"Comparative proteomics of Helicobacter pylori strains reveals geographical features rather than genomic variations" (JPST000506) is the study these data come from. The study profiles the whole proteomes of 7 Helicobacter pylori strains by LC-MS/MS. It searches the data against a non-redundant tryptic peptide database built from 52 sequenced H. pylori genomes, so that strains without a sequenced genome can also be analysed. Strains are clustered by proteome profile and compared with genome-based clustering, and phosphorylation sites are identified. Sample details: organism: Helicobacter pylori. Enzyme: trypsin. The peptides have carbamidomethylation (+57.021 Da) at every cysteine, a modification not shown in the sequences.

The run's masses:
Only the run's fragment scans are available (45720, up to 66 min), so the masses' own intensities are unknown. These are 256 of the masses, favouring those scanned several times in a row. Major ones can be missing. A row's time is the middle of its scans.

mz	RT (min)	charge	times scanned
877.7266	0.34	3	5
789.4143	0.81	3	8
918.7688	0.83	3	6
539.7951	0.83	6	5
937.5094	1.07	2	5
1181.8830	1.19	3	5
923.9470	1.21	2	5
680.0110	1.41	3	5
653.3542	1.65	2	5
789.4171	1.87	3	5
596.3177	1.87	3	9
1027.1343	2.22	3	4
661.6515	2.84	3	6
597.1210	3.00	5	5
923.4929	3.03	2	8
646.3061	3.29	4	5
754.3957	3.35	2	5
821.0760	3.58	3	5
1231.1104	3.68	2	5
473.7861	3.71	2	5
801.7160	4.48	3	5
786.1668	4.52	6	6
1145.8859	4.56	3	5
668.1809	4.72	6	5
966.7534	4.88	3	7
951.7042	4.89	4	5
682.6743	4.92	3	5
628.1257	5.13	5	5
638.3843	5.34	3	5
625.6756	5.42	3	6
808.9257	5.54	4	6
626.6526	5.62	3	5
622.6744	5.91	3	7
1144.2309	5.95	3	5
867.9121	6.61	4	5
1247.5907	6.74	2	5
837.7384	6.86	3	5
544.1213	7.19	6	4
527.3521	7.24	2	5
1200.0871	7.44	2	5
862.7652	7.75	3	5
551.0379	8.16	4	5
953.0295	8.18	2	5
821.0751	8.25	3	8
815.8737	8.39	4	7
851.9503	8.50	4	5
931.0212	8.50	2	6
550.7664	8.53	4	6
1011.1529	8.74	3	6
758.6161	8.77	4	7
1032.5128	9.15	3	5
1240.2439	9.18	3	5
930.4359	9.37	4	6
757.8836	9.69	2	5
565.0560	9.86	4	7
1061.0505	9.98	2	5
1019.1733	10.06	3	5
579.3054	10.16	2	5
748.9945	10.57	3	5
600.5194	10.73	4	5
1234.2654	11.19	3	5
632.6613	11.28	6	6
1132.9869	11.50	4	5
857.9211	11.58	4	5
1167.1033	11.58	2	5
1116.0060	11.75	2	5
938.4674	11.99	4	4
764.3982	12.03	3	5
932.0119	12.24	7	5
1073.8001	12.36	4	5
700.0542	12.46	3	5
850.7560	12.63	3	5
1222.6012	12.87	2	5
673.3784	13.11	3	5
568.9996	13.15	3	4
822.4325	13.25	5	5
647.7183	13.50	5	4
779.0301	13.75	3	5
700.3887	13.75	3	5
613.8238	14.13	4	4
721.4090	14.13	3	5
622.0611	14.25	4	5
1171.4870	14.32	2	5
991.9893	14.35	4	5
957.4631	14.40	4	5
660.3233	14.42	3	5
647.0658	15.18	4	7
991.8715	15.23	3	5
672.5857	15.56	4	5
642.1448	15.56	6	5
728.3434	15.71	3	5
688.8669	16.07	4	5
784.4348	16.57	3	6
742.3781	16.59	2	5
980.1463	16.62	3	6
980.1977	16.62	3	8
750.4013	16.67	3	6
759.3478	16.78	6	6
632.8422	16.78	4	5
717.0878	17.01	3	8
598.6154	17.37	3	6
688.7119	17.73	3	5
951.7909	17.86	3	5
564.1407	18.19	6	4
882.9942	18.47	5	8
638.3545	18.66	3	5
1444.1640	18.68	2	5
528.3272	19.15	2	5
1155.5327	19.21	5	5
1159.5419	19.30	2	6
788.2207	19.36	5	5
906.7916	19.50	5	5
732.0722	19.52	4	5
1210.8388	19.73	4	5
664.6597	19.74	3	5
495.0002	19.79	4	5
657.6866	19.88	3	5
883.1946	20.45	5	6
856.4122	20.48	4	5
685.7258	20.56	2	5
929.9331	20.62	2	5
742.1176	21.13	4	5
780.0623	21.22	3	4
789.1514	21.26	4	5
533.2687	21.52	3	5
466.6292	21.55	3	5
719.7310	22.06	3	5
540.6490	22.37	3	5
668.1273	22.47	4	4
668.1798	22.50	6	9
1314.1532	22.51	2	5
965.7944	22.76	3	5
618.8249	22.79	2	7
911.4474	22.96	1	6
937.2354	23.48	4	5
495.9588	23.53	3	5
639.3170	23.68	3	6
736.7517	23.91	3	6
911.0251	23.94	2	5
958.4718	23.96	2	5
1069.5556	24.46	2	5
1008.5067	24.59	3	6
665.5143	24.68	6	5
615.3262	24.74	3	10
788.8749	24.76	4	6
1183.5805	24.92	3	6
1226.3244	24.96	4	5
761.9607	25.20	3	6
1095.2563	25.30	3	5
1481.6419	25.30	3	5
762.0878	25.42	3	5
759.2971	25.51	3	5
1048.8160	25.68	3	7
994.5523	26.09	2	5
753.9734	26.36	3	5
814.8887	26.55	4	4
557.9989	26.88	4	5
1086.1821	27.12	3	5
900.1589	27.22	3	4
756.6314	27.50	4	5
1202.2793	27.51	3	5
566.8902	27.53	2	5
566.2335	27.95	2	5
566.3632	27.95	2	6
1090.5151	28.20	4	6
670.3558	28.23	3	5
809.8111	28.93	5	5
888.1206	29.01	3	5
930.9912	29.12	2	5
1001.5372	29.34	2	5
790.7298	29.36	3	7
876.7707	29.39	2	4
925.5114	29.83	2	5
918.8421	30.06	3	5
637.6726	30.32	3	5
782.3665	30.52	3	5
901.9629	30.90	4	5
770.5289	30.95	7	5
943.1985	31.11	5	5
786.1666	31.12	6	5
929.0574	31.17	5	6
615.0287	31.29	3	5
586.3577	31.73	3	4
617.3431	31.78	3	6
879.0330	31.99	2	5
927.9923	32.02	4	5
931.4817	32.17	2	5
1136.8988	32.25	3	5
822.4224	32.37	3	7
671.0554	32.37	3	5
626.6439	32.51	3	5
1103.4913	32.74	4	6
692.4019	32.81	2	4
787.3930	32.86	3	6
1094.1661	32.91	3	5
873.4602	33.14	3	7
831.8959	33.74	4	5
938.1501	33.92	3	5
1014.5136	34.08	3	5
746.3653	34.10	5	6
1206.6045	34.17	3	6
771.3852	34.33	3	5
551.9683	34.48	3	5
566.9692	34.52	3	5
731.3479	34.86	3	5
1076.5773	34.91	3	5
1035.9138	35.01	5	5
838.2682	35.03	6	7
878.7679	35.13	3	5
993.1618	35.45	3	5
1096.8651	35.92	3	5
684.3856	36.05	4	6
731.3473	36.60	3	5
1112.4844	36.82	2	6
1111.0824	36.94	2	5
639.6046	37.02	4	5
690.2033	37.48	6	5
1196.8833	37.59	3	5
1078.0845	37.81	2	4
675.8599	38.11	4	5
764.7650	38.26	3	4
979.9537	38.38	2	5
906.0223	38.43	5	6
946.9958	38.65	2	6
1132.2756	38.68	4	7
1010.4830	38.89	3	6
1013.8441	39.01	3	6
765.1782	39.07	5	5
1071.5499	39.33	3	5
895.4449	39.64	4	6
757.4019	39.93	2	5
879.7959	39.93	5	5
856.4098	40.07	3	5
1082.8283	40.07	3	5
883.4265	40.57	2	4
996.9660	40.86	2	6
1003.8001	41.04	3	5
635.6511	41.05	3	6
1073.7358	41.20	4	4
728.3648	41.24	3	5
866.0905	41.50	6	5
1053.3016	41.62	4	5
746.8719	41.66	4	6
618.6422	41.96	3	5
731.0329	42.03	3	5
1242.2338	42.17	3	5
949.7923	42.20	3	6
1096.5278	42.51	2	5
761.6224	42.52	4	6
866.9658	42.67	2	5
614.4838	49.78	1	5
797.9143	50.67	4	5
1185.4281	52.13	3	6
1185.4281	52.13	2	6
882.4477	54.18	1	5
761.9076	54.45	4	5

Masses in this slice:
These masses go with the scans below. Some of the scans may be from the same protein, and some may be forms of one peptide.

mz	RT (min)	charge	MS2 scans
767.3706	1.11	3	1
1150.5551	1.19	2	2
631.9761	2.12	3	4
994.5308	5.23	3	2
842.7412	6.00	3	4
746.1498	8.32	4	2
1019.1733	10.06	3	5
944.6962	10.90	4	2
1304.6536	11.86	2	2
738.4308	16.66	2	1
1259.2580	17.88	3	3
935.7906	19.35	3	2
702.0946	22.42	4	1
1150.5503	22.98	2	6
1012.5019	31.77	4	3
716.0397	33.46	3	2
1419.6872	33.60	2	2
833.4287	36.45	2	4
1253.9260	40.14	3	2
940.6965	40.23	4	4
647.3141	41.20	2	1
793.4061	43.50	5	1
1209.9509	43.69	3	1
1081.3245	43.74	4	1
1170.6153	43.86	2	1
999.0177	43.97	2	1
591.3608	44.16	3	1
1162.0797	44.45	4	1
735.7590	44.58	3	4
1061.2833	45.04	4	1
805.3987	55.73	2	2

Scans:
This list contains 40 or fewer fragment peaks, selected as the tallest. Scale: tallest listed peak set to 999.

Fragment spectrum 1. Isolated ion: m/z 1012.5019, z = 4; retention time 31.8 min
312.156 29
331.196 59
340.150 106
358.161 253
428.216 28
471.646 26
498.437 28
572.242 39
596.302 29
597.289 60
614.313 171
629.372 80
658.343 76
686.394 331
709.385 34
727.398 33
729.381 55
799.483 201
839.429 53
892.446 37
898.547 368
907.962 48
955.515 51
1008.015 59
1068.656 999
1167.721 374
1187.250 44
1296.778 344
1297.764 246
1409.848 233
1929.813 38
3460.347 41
Best hit: EDIMTQNYALMQHFVLVAQGMRPPVGEVYAPTESPK
How sure: tentative
Protein: NADH-quinone oxidoreductase subunit D (nuoD, Q9ZJW4), if the peptide is right
Ion assignments: 331.20 [y3+]; 340.15 [b3-H2O+]; 358.16 [b3+]; 572.24 [b5-H2O+]; 658.34 [y6+]; 729.38 [y7+]; 892.45 [y8+]; 907.96 [y17++]; 1008.02 [parent-H2O++++]
Probable second peptide in the scan: SLVENAIEVGIVIGGGNIIR [z=2] - 614.31 [b6+]; 629.37 [y6+]; 686.39 [y7+]; 727.40 [b7+]; 799.48 [y8+]; 898.55 [y9+]; 955.52 [b9+]; 1068.66 [y11+]; 1167.72 [y12+]; 1409.85 [y14+]

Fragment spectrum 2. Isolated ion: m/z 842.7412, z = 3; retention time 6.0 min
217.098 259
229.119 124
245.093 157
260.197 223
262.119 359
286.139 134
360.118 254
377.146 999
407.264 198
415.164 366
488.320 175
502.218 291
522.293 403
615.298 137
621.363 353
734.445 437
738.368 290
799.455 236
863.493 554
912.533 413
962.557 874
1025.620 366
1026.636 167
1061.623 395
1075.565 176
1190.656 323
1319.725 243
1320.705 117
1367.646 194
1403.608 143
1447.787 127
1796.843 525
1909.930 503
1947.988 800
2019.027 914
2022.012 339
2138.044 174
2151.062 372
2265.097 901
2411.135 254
Best hit: FNDMAGNEEAKEEVVEIVDFLK
How sure: confident
Protein: ATP-dependent zinc metalloprotease FtsH (ftsH, P71408)
Ion assignments: 229.12 [int. EV]; 245.09 [b2-NH3+]; 260.20 [y2+]; 262.12 [b2+]; 360.12 [b3-NH3+]; 377.15 [b3+]; 407.26 [y3+]; 522.29 [y4+]; 621.36 [y5+]; 734.45 [y6+]; 863.49 [y7+]; 962.56 [y8+]; 1061.62 [y9+]; 1190.66 [y10+]; 1947.99 [y17+]; 2019.03 [y18+]; 2265.10 [y20+]
Probable second peptide in the scan: LGDTDLIAEVEHDYTIYGEELK [z=3] - 286.14 [b3+]; 502.22 [b5+]; 615.30 [b6+]; 738.37 [y6+]; 1367.65 [y11+]; 2022.01 [y17+]

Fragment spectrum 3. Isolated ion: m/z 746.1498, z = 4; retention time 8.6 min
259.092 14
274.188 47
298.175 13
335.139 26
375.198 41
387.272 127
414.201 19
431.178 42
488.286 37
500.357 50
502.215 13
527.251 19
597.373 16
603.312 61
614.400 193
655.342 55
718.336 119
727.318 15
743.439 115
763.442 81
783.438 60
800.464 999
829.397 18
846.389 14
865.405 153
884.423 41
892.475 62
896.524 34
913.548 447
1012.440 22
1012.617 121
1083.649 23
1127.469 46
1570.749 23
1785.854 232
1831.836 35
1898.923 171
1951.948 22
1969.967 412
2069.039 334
Best hit: SPLDNKPFEEYLHSQIAVIGENILVR
How sure: confident
Protein: Elongation factor Ts (tsf, A0AAE7P6B7)
Ion assignments: 259.09 [int. EE]; 274.19 [y2+]; 298.18 [b3+]; 387.27 [y3+]; 414.20 [int. IGEN]; 500.36 [y4+]; 527.25 [b5+]; 597.37 [y5-NH3+]; 614.40 [y5+]; 655.34 [b6+]; 743.44 [y6+]; 783.44 [y7-NH3+]; 800.46 [y7+]; 829.40 [b14++]; 884.42 [b15-H2O++]; 896.52 [y8-NH3+]; 913.55 [y8+]; 1012.62 [y9+]; 1083.65 [y10+]; 1570.75 [b13+]; 1785.85 [b15+]; 1898.92 [b16+]; 1951.95 [b17-H2O+]; 1969.97 [b17+]; 2069.04 [b18+]

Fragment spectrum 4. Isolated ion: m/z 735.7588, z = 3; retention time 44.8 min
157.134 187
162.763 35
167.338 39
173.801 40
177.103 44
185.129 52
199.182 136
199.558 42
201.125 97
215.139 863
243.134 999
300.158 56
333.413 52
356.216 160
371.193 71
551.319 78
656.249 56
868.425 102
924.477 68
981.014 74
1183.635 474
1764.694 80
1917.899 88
Best hit: unknown

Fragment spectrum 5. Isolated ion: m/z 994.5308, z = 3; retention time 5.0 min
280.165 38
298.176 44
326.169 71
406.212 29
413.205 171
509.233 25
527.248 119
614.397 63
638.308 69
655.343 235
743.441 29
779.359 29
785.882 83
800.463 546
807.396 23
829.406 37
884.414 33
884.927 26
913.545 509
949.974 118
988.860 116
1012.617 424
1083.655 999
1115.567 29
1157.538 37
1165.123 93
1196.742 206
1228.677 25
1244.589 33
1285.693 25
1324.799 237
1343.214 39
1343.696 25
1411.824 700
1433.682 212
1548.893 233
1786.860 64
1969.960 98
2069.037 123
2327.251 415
Same neutral mass as scan 3, at another charge, but 4 min earlier. The peaks in common include that scan's b17+, b18+, y5+, y6+, y7+, y8+, y9+ and y10+.
Best hit: SPLDNKPFEEYLHSQIAVIGENILVR
How sure: confident
Protein: Elongation factor Ts (tsf, A0AAE7P6B7)
Ion assignments: 280.17 [b3-H2O+]; 298.18 [b3+]; 326.17 [int. PLD]; 413.21 [b4+]; 509.23 [b5-H2O+]; 527.25 [b5+]; 614.40 [y5+]; 638.31 [b6-NH3+]; 655.34 [b6+]; 743.44 [y6+]; 779.36 [int. PFEEYL]; 785.88 [b13++]; 800.46 [y7+]; 829.41 [b14++]; 884.41 [b15-H2O++]; 884.93 [b15-NH3++]; 913.55 [y8+]; 949.97 [b16++]; 988.86 [parent-NH3+++]; 1012.62 [y9+]; 1083.66 [y10+]; 1157.54 [b10+]; 1196.74 [y11+]; 1324.80 [y12+]; 1411.82 [y13+]; 1433.68 [b12+]; 1548.89 [y14+]; 1969.96 [b17+]; 2069.04 [b18+]; 2327.25 [y20+]

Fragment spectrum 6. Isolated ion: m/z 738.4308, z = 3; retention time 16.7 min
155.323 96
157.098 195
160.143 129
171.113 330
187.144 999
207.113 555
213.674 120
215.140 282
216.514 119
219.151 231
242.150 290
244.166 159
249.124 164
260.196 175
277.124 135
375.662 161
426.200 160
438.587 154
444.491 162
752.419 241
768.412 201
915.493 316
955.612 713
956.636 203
Best hit: GVSFVFEIQHLPLSATLILK selected as M+1
How sure: tentative
Protein: Bifunctional dihydropteroate synthase/dihydropteroate reductase (folP, O25830), if the peptide is right
Ion assignments: 157.10 [b2+]; 187.14 [y3++]; 260.20 [y2+]; 955.61 [y9+]

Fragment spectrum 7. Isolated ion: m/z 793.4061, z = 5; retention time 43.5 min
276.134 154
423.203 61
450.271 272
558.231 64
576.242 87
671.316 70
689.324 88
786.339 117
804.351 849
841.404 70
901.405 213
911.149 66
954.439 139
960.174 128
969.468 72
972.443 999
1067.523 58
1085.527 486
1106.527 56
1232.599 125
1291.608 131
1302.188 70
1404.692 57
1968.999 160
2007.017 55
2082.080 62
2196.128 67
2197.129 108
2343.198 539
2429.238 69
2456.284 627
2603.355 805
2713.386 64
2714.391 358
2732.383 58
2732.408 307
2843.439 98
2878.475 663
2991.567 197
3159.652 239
Best hit: HTSYSLDPAIFQFLFNLGIRTHIGQHQEFDFGVK
How sure: confident
Protein: Outer membrane protein (AM496_06810, A0ABD4B4A8)
Ion assignments: 276.13 [int. FQ]; 423.20 [int. FQF]; 450.27 [y4+]; 558.23 [b5-H2O+]; 576.24 [b5+]; 671.32 [b6-H2O+]; 689.32 [b6+]; 786.34 [b7-H2O+]; 804.35 [b7+]; 841.40 [y7+]; 901.41 [b8+]; 911.15 [y23+++]; 954.44 [b9-H2O+]; 960.17 [y24+++]; 969.47 [y8+]; 972.44 [b9+]; 1067.52 [b10-H2O+]; 1085.53 [b10+]; 1106.53 [y9+]; 1232.60 [b11+]; 1291.61 [y11+]; 1302.19 [y22++]; 1404.69 [y12+]; 1969.00 [y17+]; 2082.08 [y18+]; 2196.13 [y19+]; 2197.13 [y19+ isotope]; 2343.20 [y20+]; 2456.28 [y21+]; 2603.36 [y22+]; 2713.39 [y23-H2O+]; 2714.39 [y23-NH3+]; 2878.48 [y24+]; 2991.57 [y25+]; 3159.65 [y27+]

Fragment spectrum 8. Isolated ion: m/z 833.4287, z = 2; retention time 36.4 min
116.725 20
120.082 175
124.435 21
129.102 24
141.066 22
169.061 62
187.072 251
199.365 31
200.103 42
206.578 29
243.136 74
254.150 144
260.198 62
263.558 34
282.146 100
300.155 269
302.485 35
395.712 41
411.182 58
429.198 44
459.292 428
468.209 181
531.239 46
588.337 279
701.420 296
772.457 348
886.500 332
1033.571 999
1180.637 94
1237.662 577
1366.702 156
Best hit: EGLEGFFNALEAQLK
How sure: confident
Protein: ComB2 competence protein (AM496_06545, A0A024C325)
Ion assignments: 120.08 [F immonium]; 129.10 [y1-H2O+]; 169.06 [b2-H2O+]; 187.07 [b2+]; 200.10 [int. AQ]; 243.14 [int. LE]; 260.20 [y2+]; 282.15 [b3-H2O+]; 300.16 [b3+]; 429.20 [b4+]; 459.29 [y4+]; 468.21 [b5-H2O+]; 588.34 [y5+]; 701.42 [y6+]; 772.46 [y7+]; 886.50 [y8+]; 1033.57 [y9+]; 1180.64 [y10+]; 1237.66 [y11+]; 1366.70 [y12+]

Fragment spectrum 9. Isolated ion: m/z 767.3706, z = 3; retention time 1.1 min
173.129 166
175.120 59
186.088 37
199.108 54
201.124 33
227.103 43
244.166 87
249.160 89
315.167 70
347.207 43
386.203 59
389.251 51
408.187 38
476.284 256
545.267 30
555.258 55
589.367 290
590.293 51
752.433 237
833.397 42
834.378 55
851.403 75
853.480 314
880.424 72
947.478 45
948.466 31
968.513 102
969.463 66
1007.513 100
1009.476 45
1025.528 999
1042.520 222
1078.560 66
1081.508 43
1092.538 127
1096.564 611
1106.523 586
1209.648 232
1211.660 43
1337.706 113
Best hit: VLCDFDAFLLPETLM(ox)SGMPK
How sure: tentative
Also possible: VLCDFDAFLLPETLMSGM(ox)PK, doubtful
Protein: Uncharacterized protein (BB406_06015, A0A1V3AR19)
Ion assignments (best match): 244.17 [y2+]; 880.42 [y8+]; 1009.48 [y9+]; 1042.52 [y10-CH4SO+]; 1081.51 [b9+]; 1106.52 [y10+]

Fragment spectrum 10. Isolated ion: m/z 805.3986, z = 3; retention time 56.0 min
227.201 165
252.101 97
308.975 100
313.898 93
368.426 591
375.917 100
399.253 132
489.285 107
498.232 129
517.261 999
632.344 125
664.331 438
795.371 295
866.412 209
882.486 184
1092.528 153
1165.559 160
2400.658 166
Best hit: KVLCDFDAFLLPEALM(ox)SGM(ox)PK
How sure: tentative
Protein: a variant or close relative of Uncharacterized protein (BB406_06015, A0A1V3AR19), if the peptide is right
Ion assignments: 498.23 [y9++]; 795.37 [y7+]; 866.41 [y8+]; 1092.53 [y10+]

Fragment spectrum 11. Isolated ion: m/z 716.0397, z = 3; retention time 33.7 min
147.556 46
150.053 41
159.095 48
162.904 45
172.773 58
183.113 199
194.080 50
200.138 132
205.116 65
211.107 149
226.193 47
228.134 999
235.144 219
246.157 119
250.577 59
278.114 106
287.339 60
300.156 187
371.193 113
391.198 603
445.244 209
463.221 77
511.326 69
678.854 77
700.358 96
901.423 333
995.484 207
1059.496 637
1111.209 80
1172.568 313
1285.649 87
Best hit: no reliable match

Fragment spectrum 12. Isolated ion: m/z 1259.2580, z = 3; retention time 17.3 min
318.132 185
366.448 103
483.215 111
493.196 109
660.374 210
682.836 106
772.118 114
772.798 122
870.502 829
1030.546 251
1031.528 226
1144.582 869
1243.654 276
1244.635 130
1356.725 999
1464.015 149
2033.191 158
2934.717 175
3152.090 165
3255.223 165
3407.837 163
Best hit: TTDLNNM(ox)CMFDGYTHYLNLVLVNCPIELSGVR
How sure: doubtful
Also possible: TTDLNNMCM(ox)FDGYTHYLNLVLVNCPIELSGVR, doubtful
Protein: Urease accessory protein UreH (ureH, Q09067), if the peptide is right
Ion assignments (best match): 318.13 [b3+]; 660.37 [y6+]; 870.50 [y8+]; 1030.55 [y9+]; 1144.58 [y10+]; 1243.65 [y11+]; 1356.73 [y12+]

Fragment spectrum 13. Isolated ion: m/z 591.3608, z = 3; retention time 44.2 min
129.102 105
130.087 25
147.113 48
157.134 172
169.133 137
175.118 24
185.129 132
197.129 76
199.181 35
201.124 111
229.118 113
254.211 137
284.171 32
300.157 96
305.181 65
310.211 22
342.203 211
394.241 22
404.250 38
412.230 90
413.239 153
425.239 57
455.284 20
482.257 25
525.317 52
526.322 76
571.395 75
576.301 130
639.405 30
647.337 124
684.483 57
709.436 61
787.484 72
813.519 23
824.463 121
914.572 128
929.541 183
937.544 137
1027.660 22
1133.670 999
Best hit: IALDLLPVIDALLGAHK
How sure: confident
Protein: Protein GrpE (grpE, A0A238GTK1)
Ion assignments: 129.10 [y1-H2O+]; 130.09 [y1-NH3+]; 147.11 [y1+]; 157.13 [a2+]; 169.13 [int. PV-CO]; 185.13 [b2+]; 197.13 [int. PV]; 201.12 [int. LD-CO]; 229.12 [int. LD]; 284.17 [y2+]; 300.16 [int. ALD]; 310.21 [int. LPV]; 342.20 [int. LDL]; 412.23 [y4+]; 413.24 [b4+]; 425.24 [int. PVID]; 455.28 [int. LDLL]; 525.32 [y5+]; 526.32 [b5+]; 639.41 [b6+]; 709.44 [y7+]; 824.46 [y8+]; 937.54 [y9+]; 1133.67 [y11+]

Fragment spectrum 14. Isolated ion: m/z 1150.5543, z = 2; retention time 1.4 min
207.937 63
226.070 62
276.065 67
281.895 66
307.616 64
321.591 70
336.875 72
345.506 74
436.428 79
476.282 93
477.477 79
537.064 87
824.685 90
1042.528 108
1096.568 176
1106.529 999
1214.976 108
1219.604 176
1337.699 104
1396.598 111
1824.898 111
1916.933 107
Best hit: VLCDFDAFLLPETLMSGM(ox)PK
How sure: doubtful
Also possible: VLCDFDAFLLPETLM(ox)SGMPK, doubtful
Protein: Uncharacterized protein (BB406_06015, A0A1V3AR19), if the peptide is right
Ion assignments (best match): 1042.53 [y10-CH4SO+]; 1106.53 [y10+]; 1219.60 [y11+]

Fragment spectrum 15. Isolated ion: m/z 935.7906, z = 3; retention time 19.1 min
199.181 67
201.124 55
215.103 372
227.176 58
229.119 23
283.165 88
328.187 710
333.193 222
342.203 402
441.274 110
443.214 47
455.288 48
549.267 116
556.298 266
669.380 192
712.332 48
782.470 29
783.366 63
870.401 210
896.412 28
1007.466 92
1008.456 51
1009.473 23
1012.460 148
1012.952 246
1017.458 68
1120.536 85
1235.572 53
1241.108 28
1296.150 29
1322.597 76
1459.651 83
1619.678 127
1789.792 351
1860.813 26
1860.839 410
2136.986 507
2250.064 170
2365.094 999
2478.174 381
Best hit: DVLIDILYAGICHSDIHSAYSEWK
How sure: confident
Protein: NAD(P)-dependent alcohol dehydrogenase (EGM89_04735, A0AB74KLY0)
Ion assignments: 199.18 [int. LI-CO]; 201.12 [int. ID-CO]; 215.10 [b2+]; 227.18 [int. LI]; 229.12 [int. ID]; 328.19 [b3+]; 333.19 [y2+]; 342.20 [int. LID]; 441.27 [b4+]; 455.29 [int. LIDI]; 549.27 [y4+]; 556.30 [b5+]; 669.38 [b6+]; 712.33 [y5+]; 782.47 [b7+]; 783.37 [y6+]; 870.40 [y7+]; 1007.47 [y8+]; 1012.46 [y17++]; 1120.54 [y9+]; 1235.57 [y10+]; 1296.15 [y22++]; 1322.60 [y11+]; 1459.65 [y12+]; 1619.68 [y13+]; 1789.79 [y15+]; 1860.84 [y16+]; 2136.99 [y18+]; 2250.06 [y19+]; 2365.09 [y20+]; 2478.17 [y21+]

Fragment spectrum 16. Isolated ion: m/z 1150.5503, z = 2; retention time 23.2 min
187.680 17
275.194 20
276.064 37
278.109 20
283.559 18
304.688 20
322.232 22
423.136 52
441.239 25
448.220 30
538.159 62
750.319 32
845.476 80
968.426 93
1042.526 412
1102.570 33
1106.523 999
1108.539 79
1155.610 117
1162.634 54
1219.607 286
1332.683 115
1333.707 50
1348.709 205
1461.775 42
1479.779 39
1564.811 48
Best hit: VLCDFDAFLLPETLMSGM(ox)PK
How sure: leaning
Also possible: VLCDFDAFLLPETLM(ox)SGMPK, doubtful
Protein: Uncharacterized protein (BB406_06015, A0A1V3AR19)
Ion assignments (best match): 276.06 [int. CD]; 423.14 [int. CDF]; 448.22 [y4+]; 538.16 [int. CDFD]; 750.32 [b6+]; 968.43 [b8+]; 1042.53 [y10-CH4SO+]; 1106.52 [y10+]; 1155.61 [y11-CH4SO+]; 1219.61 [y11+]; 1332.68 [y12+]; 1461.78 [y13-H2O+]; 1479.78 [y13+]

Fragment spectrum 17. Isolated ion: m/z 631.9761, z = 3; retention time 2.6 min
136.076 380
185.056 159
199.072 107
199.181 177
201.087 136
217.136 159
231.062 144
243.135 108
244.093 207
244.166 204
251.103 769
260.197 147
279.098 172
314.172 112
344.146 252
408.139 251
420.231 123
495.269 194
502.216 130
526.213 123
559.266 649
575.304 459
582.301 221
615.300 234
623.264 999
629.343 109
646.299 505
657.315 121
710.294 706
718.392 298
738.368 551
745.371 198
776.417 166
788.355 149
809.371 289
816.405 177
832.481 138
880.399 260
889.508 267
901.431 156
Best hit: DDLAEIMLLAVSPGM(ox)M(ox)R
How sure: confident
Protein: Urease accessory protein UreH (ureH, Q09067)
Ion assignments: 231.06 [b2+]; 314.17 [int. LAE]; 344.15 [b3+]; 526.21 [y4+]; 559.27 [y5-CH4SO+]; 623.26 [y5+]; 646.30 [y6-CH4SO+]; 657.32 [b6+]; 710.29 [y6+]; 745.37 [y7-CH4SO+]; 788.36 [b7+]; 809.37 [y7+]; 816.41 [y8-CH4SO+]; 880.40 [y8+]; 901.43 [b8+]
Probable second peptide in the scan: LGDTDLIAEVEHDYTIYGEELK [z=4] - 260.20 [y2+]; 502.22 [b5+]; 575.30 [y5+]; 615.30 [b6+]; 738.37 [y6+]

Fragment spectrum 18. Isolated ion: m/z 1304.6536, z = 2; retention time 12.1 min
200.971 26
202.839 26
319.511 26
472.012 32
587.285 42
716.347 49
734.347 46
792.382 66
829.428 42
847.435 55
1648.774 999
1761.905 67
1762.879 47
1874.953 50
Best hit: FGTEWIILPNSLYGTWEDEPIK
How sure: tentative
Also possible: FGTEWIILPNSLYGTWEDEPLK, doubtful
Protein: 5'-nucleotidase, lipoprotein e(P4) family (HGK51_06145, A0ABD7CDB6), if the peptide is right
Ion assignments (best match): 716.35 [b6-H2O+]; 734.35 [b6+]; 829.43 [b7-H2O+]; 847.44 [b7+]; 1648.77 [y14+]; 1874.95 [y16+]

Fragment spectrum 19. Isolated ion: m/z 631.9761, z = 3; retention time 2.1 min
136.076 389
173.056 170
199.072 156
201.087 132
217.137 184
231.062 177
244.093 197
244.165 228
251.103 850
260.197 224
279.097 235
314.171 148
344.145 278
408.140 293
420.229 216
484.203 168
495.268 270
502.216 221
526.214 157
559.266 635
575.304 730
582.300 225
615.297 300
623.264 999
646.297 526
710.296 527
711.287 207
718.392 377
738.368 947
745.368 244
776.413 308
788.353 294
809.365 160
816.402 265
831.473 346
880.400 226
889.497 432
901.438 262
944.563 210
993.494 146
Same precursor as scan 17. The peaks in common include that scan's b3+, b7+, b8+, y4+, y5+, y6+, y7+ and y8+.
Best hit: DDLAEIMLLAVSPGM(ox)M(ox)R
How sure: confident
Protein: Urease accessory protein UreH (ureH, Q09067)
Ion assignments: 231.06 [b2+]; 314.17 [int. LAE]; 344.15 [b3+]; 526.21 [y4+]; 559.27 [y5-CH4SO+]; 623.26 [y5+]; 646.30 [y6-CH4SO+]; 710.30 [y6+]; 745.37 [y7-CH4SO+]; 788.35 [b7+]; 809.37 [y7+]; 816.40 [y8-CH4SO+]; 880.40 [y8+]; 901.44 [b8+]; 993.49 [y9+]
Probable second peptide in the scan: LGDTDLIAEVEHDYTIYGEELK [z=4] - 260.20 [y2+]; 502.22 [b5+]; 575.30 [y5+]; 615.30 [b6+]; 738.37 [y6+]

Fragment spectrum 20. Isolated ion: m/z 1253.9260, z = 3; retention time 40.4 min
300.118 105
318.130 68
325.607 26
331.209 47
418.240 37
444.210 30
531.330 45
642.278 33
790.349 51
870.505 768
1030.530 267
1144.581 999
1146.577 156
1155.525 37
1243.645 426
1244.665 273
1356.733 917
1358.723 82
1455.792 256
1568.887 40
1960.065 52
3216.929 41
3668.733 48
Best hit: TTDLNNMCMFDGYTHYLNLVLVNCPIELSGVR
How sure: fairly confident
Protein: Urease accessory protein UreH (ureH, Q09067)
Ion assignments: 300.12 [b3-H2O+]; 318.13 [b3+]; 331.21 [y3+]; 418.24 [y4+]; 444.21 [int. TDLN]; 531.33 [y5+]; 642.28 [b6-NH3+]; 790.35 [b7+]; 870.51 [y8+]; 1030.53 [y9+]; 1144.58 [y10+]; 1243.65 [y11+]; 1356.73 [y12+]; 1455.79 [y13+]; 1568.89 [y14+]

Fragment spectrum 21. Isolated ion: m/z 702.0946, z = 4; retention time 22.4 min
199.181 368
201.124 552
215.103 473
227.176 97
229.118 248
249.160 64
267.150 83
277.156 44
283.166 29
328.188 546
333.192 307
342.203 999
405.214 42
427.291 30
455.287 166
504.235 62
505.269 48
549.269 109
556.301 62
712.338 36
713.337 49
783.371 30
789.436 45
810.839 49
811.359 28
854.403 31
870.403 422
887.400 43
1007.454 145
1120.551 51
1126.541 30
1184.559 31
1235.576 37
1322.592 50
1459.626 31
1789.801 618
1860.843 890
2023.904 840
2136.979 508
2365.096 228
Same neutral mass as scan 15, at another charge, but 3 min later. The peaks in common include that scan's y8+, y9+, y10+, y11+, y15+, y16+, y18+ and y20+.
Best hit: DVLIDILYAGICHSDIHSAYSEWK
How sure: confident
Protein: NAD(P)-dependent alcohol dehydrogenase (EGM89_04735, A0AB74KLY0)
Ion assignments: 199.18 [int. LI-CO]; 201.12 [int. ID-CO]; 215.10 [b2+]; 227.18 [int. LI]; 229.12 [int. ID]; 249.16 [int. LY-CO]; 277.16 [int. LY]; 328.19 [b3+]; 333.19 [y2+]; 342.20 [int. LID]; 405.21 [int. LYAG]; 455.29 [int. LIDI]; 504.24 [y8++]; 505.27 [int. DILY]; 549.27 [y4+]; 556.30 [b5+]; 712.34 [y5+]; 783.37 [y6+]; 870.40 [y7+]; 1007.45 [y8+]; 1120.55 [y9+]; 1235.58 [y10+]; 1322.59 [y11+]; 1789.80 [y15+]; 1860.84 [y16+]; 2023.90 [y17+]; 2136.98 [y18+]; 2365.10 [y20+]

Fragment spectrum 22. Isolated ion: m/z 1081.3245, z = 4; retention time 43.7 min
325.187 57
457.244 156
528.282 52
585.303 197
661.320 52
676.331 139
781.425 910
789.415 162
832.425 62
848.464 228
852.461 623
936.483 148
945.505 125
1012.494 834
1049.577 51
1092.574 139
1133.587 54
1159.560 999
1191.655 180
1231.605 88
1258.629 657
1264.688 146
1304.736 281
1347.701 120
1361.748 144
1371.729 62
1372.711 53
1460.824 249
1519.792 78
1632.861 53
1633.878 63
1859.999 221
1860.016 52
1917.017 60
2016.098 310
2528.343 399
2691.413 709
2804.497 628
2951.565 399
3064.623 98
Best hit: SGASLYLRPFVIGVGDNLGVKPASEYLFIVFCAPVGAYFK
How sure: confident
Protein: Branched-chain-amino-acid aminotransferase (ilvE, Q9ZJF1)
Ion assignments: 325.19 [int. APVG]; 457.24 [y3+]; 528.28 [y4+]; 585.30 [y5+]; 661.32 [int. PASEYL]; 781.43 [y7+]; 848.46 [b8+]; 852.46 [y8+]; 945.51 [b9+]; 1012.49 [y9+]; 1092.57 [b10+]; 1159.56 [y10+]; 1191.66 [b11+]; 1258.63 [y11+]; 1264.69 [b25++]; 1304.74 [b12+]; 1361.75 [b13+]; 1460.82 [b14+]; 1632.86 [b16+]; 1633.88 [b16+ isotope]; 1860.00 [b18+]; 1917.02 [b19+]; 2016.10 [b20+]; 2528.34 [b25+]; 2691.41 [b26+]; 2804.50 [b27+]; 2951.57 [b28+]; 3064.62 [b29+]

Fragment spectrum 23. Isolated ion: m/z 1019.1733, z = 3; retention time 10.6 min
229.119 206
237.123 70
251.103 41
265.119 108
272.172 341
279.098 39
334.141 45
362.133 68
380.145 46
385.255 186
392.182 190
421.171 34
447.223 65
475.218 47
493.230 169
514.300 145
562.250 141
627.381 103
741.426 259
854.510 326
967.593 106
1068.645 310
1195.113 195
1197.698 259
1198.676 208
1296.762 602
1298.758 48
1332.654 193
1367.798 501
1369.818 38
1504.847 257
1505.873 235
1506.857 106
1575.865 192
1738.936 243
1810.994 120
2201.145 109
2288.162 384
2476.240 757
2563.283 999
Best hit: LDYTSSTSNNYAYAHAVETLLNLEIPR
How sure: confident
Protein: a variant or close relative of NADH-quinone oxidoreductase subunit D (nuoD, Q9ZJW4)
Ion assignments: 229.12 [b2+]; 237.12 [int. YT-CO]; 251.10 [int. DY-CO]; 265.12 [int. YT]; 272.17 [y2+]; 279.10 [int. DY]; 362.13 [int. DYT-H2O]; 380.15 [int. DYT]; 385.26 [y3+]; 392.18 [b3+]; 475.22 [b4-H2O+]; 493.23 [b4+]; 514.30 [y4+]; 562.25 [b5-H2O+]; 627.38 [y5+]; 741.43 [y6+]; 854.51 [y7+]; 967.59 [y8+]; 1068.65 [y9+]; 1195.11 [y21++]; 1197.70 [y10+]; 1296.76 [y11+]; 1332.65 [y24++]; 1367.80 [y12+]; 1504.85 [y13+]; 1575.87 [y14+]; 1738.94 [y15+]; 2201.15 [y19+]; 2288.16 [y20+]; 2476.24 [y22+]; 2563.28 [y23+]

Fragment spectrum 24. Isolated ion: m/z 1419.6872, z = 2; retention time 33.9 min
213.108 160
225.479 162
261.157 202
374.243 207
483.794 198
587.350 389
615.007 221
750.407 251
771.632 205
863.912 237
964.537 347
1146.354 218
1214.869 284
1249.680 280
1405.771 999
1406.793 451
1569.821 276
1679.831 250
Best hit: VGTMGNLSDM(ox)FTYGVGIDTLYNVINK
How sure: tentative
Also possible: VGTM(ox)GNLSDMFTYGVGIDTLYNVINK, tentative
Protein: Outer membrane protein (AM496_06810, A0ABD4B4A8)
Ion assignments (best match): 261.16 [y2+]; 374.24 [y3+]; 587.35 [y5+]; 750.41 [y6+]; 964.54 [y8+]; 1249.68 [y11+]; 1405.77 [y13+]

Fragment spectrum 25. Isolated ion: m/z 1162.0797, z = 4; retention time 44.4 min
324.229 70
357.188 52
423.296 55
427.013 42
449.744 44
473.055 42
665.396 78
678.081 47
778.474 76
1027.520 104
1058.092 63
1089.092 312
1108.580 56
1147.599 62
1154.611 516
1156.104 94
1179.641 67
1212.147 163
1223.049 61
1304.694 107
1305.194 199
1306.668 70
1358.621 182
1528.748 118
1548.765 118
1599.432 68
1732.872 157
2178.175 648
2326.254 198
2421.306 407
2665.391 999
Best hit: KINYSGFSESNFFTDMLGWLMPILVILGLWMFM(ox)ANRMQK
How sure: doubtful
Also possible: KINYSGFSESNFFTDMLGWLMPILVILGLWM(ox)FMANRMQK, doubtful; KINYSGFSESNFFTDMLGWLMPILVILGLWMFMANRM(ox)QK, doubtful
Protein: ATP-dependent zinc metalloprotease FtsH (ftsH, P71408), if the peptide is right
Ion assignments (best match): 324.23 [int. PIL]; 423.30 [int. PILV]; 1089.09 [y18++]; 1154.61 [y19++]; 1358.62 [y10+]; 1528.75 [y12+]; 2421.31 [y20+]

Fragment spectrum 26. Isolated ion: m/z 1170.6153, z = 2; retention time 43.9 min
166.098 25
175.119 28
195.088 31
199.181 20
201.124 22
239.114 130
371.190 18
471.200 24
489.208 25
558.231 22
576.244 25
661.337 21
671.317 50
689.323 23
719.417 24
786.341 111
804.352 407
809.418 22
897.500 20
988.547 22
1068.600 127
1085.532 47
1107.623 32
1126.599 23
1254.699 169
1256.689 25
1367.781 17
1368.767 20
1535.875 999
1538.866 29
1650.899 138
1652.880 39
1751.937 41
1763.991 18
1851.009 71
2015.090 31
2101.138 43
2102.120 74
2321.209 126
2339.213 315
Best hit: HTSYSLDPAIFQFLFNLGIR selected as M+1
How sure: confident
Protein: Outer membrane protein (AM496_06810, A0ABD4B4A8)
Ion assignments: 175.12 [y1+]; 201.12 [int. SL]; 239.11 [b2+]; 471.20 [b4-H2O+]; 489.21 [b4+]; 558.23 [b5-H2O+]; 576.24 [b5+]; 671.32 [b6-H2O+]; 689.32 [b6+]; 719.42 [y6+]; 786.34 [b7-H2O+]; 804.35 [b7+]; 1085.53 [b10+]; 1107.62 [y9+]; 1254.70 [y10+]; 1367.78 [y11+]; 1535.88 [y13+]; 1650.90 [y14+]; 1763.99 [y15+]; 1851.01 [y16+]; 2101.14 [y18+]; 2339.21 [parent+]

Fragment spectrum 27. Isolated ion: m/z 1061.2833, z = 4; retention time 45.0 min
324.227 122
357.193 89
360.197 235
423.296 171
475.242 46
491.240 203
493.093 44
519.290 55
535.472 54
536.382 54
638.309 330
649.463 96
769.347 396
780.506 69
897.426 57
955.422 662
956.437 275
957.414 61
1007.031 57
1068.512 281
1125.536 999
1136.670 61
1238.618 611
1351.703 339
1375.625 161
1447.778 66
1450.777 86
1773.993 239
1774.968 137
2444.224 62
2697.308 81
Best hit: KINYSGFSESNFFTDMLGWLMPILVILGLWMFMANR
How sure: fairly confident
Protein: ATP-dependent zinc metalloprotease FtsH (ftsH, P71408)
Ion assignments: 324.23 [int. PIL]; 357.19 [int. LGW]; 360.20 [y3+]; 423.30 [int. PILV]; 491.24 [y4+]; 519.29 [b4+]; 536.38 [int. PILVI]; 638.31 [y5+]; 649.46 [int. PILVIL]; 769.35 [y6+]; 955.42 [y7+]; 1068.51 [y8+]; 1125.54 [y9+]; 1238.62 [y10+]; 1351.70 [y11+]; 1450.78 [y12+]; 1773.99 [y15+]

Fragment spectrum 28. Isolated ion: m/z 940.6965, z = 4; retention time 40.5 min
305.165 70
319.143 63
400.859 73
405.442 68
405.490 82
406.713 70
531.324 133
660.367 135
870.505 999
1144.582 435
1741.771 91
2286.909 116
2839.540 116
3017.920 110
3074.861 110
The same neutral mass as scan 20, at another charge and at about the same time. Recurring here: that scan's y5+, y8+ and y10+.
Best hit: TTDLNNMCMFDGYTHYLNLVLVNCPIELSGVR
How sure: tentative
Protein: Urease accessory protein UreH (ureH, Q09067), if the peptide is right
Ion assignments: 531.32 [y5+]; 660.37 [y6+]; 870.51 [y8+]; 1144.58 [y10+]

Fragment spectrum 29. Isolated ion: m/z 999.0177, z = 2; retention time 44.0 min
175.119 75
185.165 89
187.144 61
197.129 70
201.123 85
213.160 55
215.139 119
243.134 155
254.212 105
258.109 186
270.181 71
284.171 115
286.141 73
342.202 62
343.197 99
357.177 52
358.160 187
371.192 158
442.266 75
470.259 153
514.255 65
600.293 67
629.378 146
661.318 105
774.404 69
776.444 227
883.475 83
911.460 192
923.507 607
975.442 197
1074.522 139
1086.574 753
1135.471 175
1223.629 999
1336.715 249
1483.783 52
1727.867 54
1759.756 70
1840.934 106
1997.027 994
Best hit: GVIEDFLHYFFGGVQLR
How sure: confident
Protein: a variant or close relative of Phenylalanine--tRNA ligase alpha subunit (pheS, P56146)
Ion assignments: 175.12 [y1+]; 185.17 [int. VI-CO]; 213.16 [int. VI]; 215.14 [int. IE-CO]; 243.13 [int. IE]; 270.18 [b3+]; 342.20 [int. VIE]; 358.16 [int. IED]; 514.26 [b5+]; 629.38 [y6+]; 661.32 [b6+]; 774.40 [b7+]; 776.44 [y7+]; 911.46 [b8+]; 923.51 [y8+]; 1074.52 [b9+]; 1086.57 [y9+]; 1223.63 [y10+]; 1336.72 [y11+]; 1483.78 [y12+]; 1727.87 [y14+]; 1840.93 [y15+]; 1997.03 [parent+]

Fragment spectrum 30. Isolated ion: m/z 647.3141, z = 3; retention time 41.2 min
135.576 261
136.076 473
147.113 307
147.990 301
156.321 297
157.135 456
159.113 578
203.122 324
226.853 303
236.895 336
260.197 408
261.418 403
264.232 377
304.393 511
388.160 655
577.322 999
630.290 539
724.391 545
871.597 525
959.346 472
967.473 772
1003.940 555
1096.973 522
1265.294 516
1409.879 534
Best hit: SHYIELTEENFESTIK
How sure: fairly confident
Protein: Thioredoxin (trxA, P66928)
Ion assignments: 136.08 [Y immonium]; 147.11 [y1+]; 260.20 [y2+]; 388.16 [b3+]; 577.32 [y5+]; 630.29 [b5+]; 724.39 [y6+]; 967.47 [y8+]

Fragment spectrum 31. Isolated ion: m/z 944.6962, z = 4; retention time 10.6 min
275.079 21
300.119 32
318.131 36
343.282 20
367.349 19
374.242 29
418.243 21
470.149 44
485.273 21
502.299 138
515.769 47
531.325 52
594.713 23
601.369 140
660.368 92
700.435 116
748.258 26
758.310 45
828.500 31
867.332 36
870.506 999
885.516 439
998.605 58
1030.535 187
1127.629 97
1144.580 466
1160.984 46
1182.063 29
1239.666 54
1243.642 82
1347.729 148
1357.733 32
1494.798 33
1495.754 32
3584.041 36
Best hit: TTDLNNM(ox)CMFDGYTHYLNLVLVNCPIELSGVR
How sure: tentative
Also possible: TTDLNNMCM(ox)FDGYTHYLNLVLVNCPIELSGVR, tentative
Protein: Urease accessory protein UreH (ureH, Q09067)
Ion assignments (best match): 275.08 [int. NC]; 300.12 [b3-H2O+]; 318.13 [b3+]; 418.24 [y4+]; 515.77 [y9++]; 531.33 [y5+]; 660.37 [y6+]; 870.51 [y8+]; 1030.54 [y9+]; 1144.58 [y10+]; 1160.98 [b19++]; 1243.64 [y11+]

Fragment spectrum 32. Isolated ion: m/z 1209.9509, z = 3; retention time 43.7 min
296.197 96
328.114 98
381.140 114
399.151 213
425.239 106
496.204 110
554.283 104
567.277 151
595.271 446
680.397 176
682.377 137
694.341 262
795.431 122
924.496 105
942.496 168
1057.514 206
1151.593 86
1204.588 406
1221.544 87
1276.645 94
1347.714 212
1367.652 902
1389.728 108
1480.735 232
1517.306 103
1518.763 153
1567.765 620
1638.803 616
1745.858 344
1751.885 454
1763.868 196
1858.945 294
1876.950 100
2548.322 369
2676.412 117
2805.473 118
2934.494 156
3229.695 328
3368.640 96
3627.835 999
Best hit: Q(deam)EPAPVVEEKPAIESGTIIASIYFDFDKYEIK
How sure: leaning
Protein: Peptidoglycan-binding protein (BIZ48_07135, A0A1Q9JC45), if the peptide is right
Ion assignments: 296.20 [int. PVV]; 425.24 [int. PVVE]; 554.28 [int. PVVEE]; 680.40 [y5+]; 682.38 [int. PVVEEK]; 795.43 [y6+]; 942.50 [y7+]; 1057.51 [y8+]; 1204.59 [y9+]; 1276.65 [b12+]; 1367.65 [y10+]; 1389.73 [b13+]; 1480.74 [y11+]; 1518.76 [b14+]; 1567.77 [y12+]; 1638.80 [y13+]; 1745.86 [b17-H2O+]; 1751.89 [y14+]; 1763.87 [b17+]; 1858.95 [b18-H2O+]; 1876.95 [b18+]; 3368.64 [b30+]; 3627.84 [parent+]

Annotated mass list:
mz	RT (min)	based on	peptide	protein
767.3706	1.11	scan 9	VLCDFDAFLLPETLM(ox)SGMPK (site uncertain)	Uncharacterized protein (A0A1V3AR19)
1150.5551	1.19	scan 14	VLCDFDAFLLPETLMSGM(ox)PK (only a guess)	Uncharacterized protein (A0A1V3AR19), if the peptide is right
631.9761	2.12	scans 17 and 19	DDLAEIMLLAVSPGM(ox)M(ox)R	ureH
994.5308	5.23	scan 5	SPLDNKPFEEYLHSQIAVIGENILVR	tsf
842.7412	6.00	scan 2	FNDMAGNEEAKEEVVEIVDFLK	ftsH
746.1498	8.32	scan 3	SPLDNKPFEEYLHSQIAVIGENILVR	tsf
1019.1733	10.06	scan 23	LDYTSSTSNNYAYAHAVETLLNLEIPR	a variant or close relative of nuoD
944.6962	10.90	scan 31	TTDLNNM(ox)CMFDGYTHYLNLVLVNCPIELSGVR (site uncertain)	ureH
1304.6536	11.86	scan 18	FGTEWIILPNSLYGTWEDEPIK (only a guess)	5'-nucleotidase, lipoprotein e(P4) family (A0ABD7CDB6), if the peptide is right
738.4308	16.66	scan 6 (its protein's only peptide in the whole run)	GVSFVFEIQHLPLSATLILK selected as M+1 (uncertain)	folP, if the peptide is right (rests on one peptide)
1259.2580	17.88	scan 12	TTDLNNM(ox)CMFDGYTHYLNLVLVNCPIELSGVR (only a guess)	ureH, if the peptide is right
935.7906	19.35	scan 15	DVLIDILYAGICHSDIHSAYSEWK	NAD(P)-dependent alcohol dehydrogenase (A0AB74KLY0)
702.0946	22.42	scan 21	DVLIDILYAGICHSDIHSAYSEWK	NAD(P)-dependent alcohol dehydrogenase (A0AB74KLY0)
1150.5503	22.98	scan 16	VLCDFDAFLLPETLMSGM(ox)PK (site uncertain)	Uncharacterized protein (A0A1V3AR19)
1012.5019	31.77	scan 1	EDIMTQNYALMQHFVLVAQGMRPPVGEVYAPTESPK (uncertain)	nuoD, if the peptide is right
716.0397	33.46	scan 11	no label	-
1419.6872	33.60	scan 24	VGTMGNLSDM(ox)FTYGVGIDTLYNVINK (site uncertain)	Outer membrane protein (A0ABD4B4A8)
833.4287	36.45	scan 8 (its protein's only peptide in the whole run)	EGLEGFFNALEAQLK	ComB2 competence protein (A0A024C325) (rests on one peptide)
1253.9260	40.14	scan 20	TTDLNNMCMFDGYTHYLNLVLVNCPIELSGVR	ureH
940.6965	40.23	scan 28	TTDLNNMCMFDGYTHYLNLVLVNCPIELSGVR (uncertain)	ureH, if the peptide is right
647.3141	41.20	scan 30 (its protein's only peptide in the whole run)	SHYIELTEENFESTIK	trxA (rests on one peptide)
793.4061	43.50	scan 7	HTSYSLDPAIFQFLFNLGIRTHIGQHQEFDFGVK	Outer membrane protein (A0ABD4B4A8)
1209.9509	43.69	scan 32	Q(deam)EPAPVVEEKPAIESGTIIASIYFDFDKYEIK (uncertain)	Peptidoglycan-binding protein (A0A1Q9JC45), if the peptide is right
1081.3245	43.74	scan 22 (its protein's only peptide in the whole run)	SGASLYLRPFVIGVGDNLGVKPASEYLFIVFCAPVGAYFK	ilvE (rests on one peptide)
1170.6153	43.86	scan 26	HTSYSLDPAIFQFLFNLGIR selected as M+1	Outer membrane protein (A0ABD4B4A8)
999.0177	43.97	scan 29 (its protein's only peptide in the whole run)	GVIEDFLHYFFGGVQLR	a variant or close relative of pheS (rests on one peptide)
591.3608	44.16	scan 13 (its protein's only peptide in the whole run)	IALDLLPVIDALLGAHK	grpE (rests on one peptide)
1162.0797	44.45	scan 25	KINYSGFSESNFFTDMLGWLMPILVILGLWMFM(ox)ANRMQK (only a guess)	ftsH, if the peptide is right
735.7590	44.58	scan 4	no label	-
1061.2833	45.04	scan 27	KINYSGFSESNFFTDMLGWLMPILVILGLWMFMANR	ftsH
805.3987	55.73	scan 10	KVLCDFDAFLLPEALM(ox)SGM(ox)PK (uncertain)	a variant or close relative of Uncharacterized protein (A0A1V3AR19), if the peptide is right

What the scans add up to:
- Scans 2 and 27: 2 peptides of ATP-dependent zinc metalloprotease FtsH (ftsH, P71408). These scans cover residues 106-141 and 169-190 of its 632 residues. Scan 25 may belong here too.
- Scans 7, 24 and 26: 3 peptides of Outer membrane protein (AM496_06810, A0ABD4B4A8). These scans cover residues 146-171 and 205-238 of its 270 residues.
- Scans 17, 19, 20 and 31: 2 peptides of Urease accessory protein UreH (ureH, Q09067). These scans cover residues 43-59 and 182-213 of its 265 residues. Scans 12 and 28 may belong here too.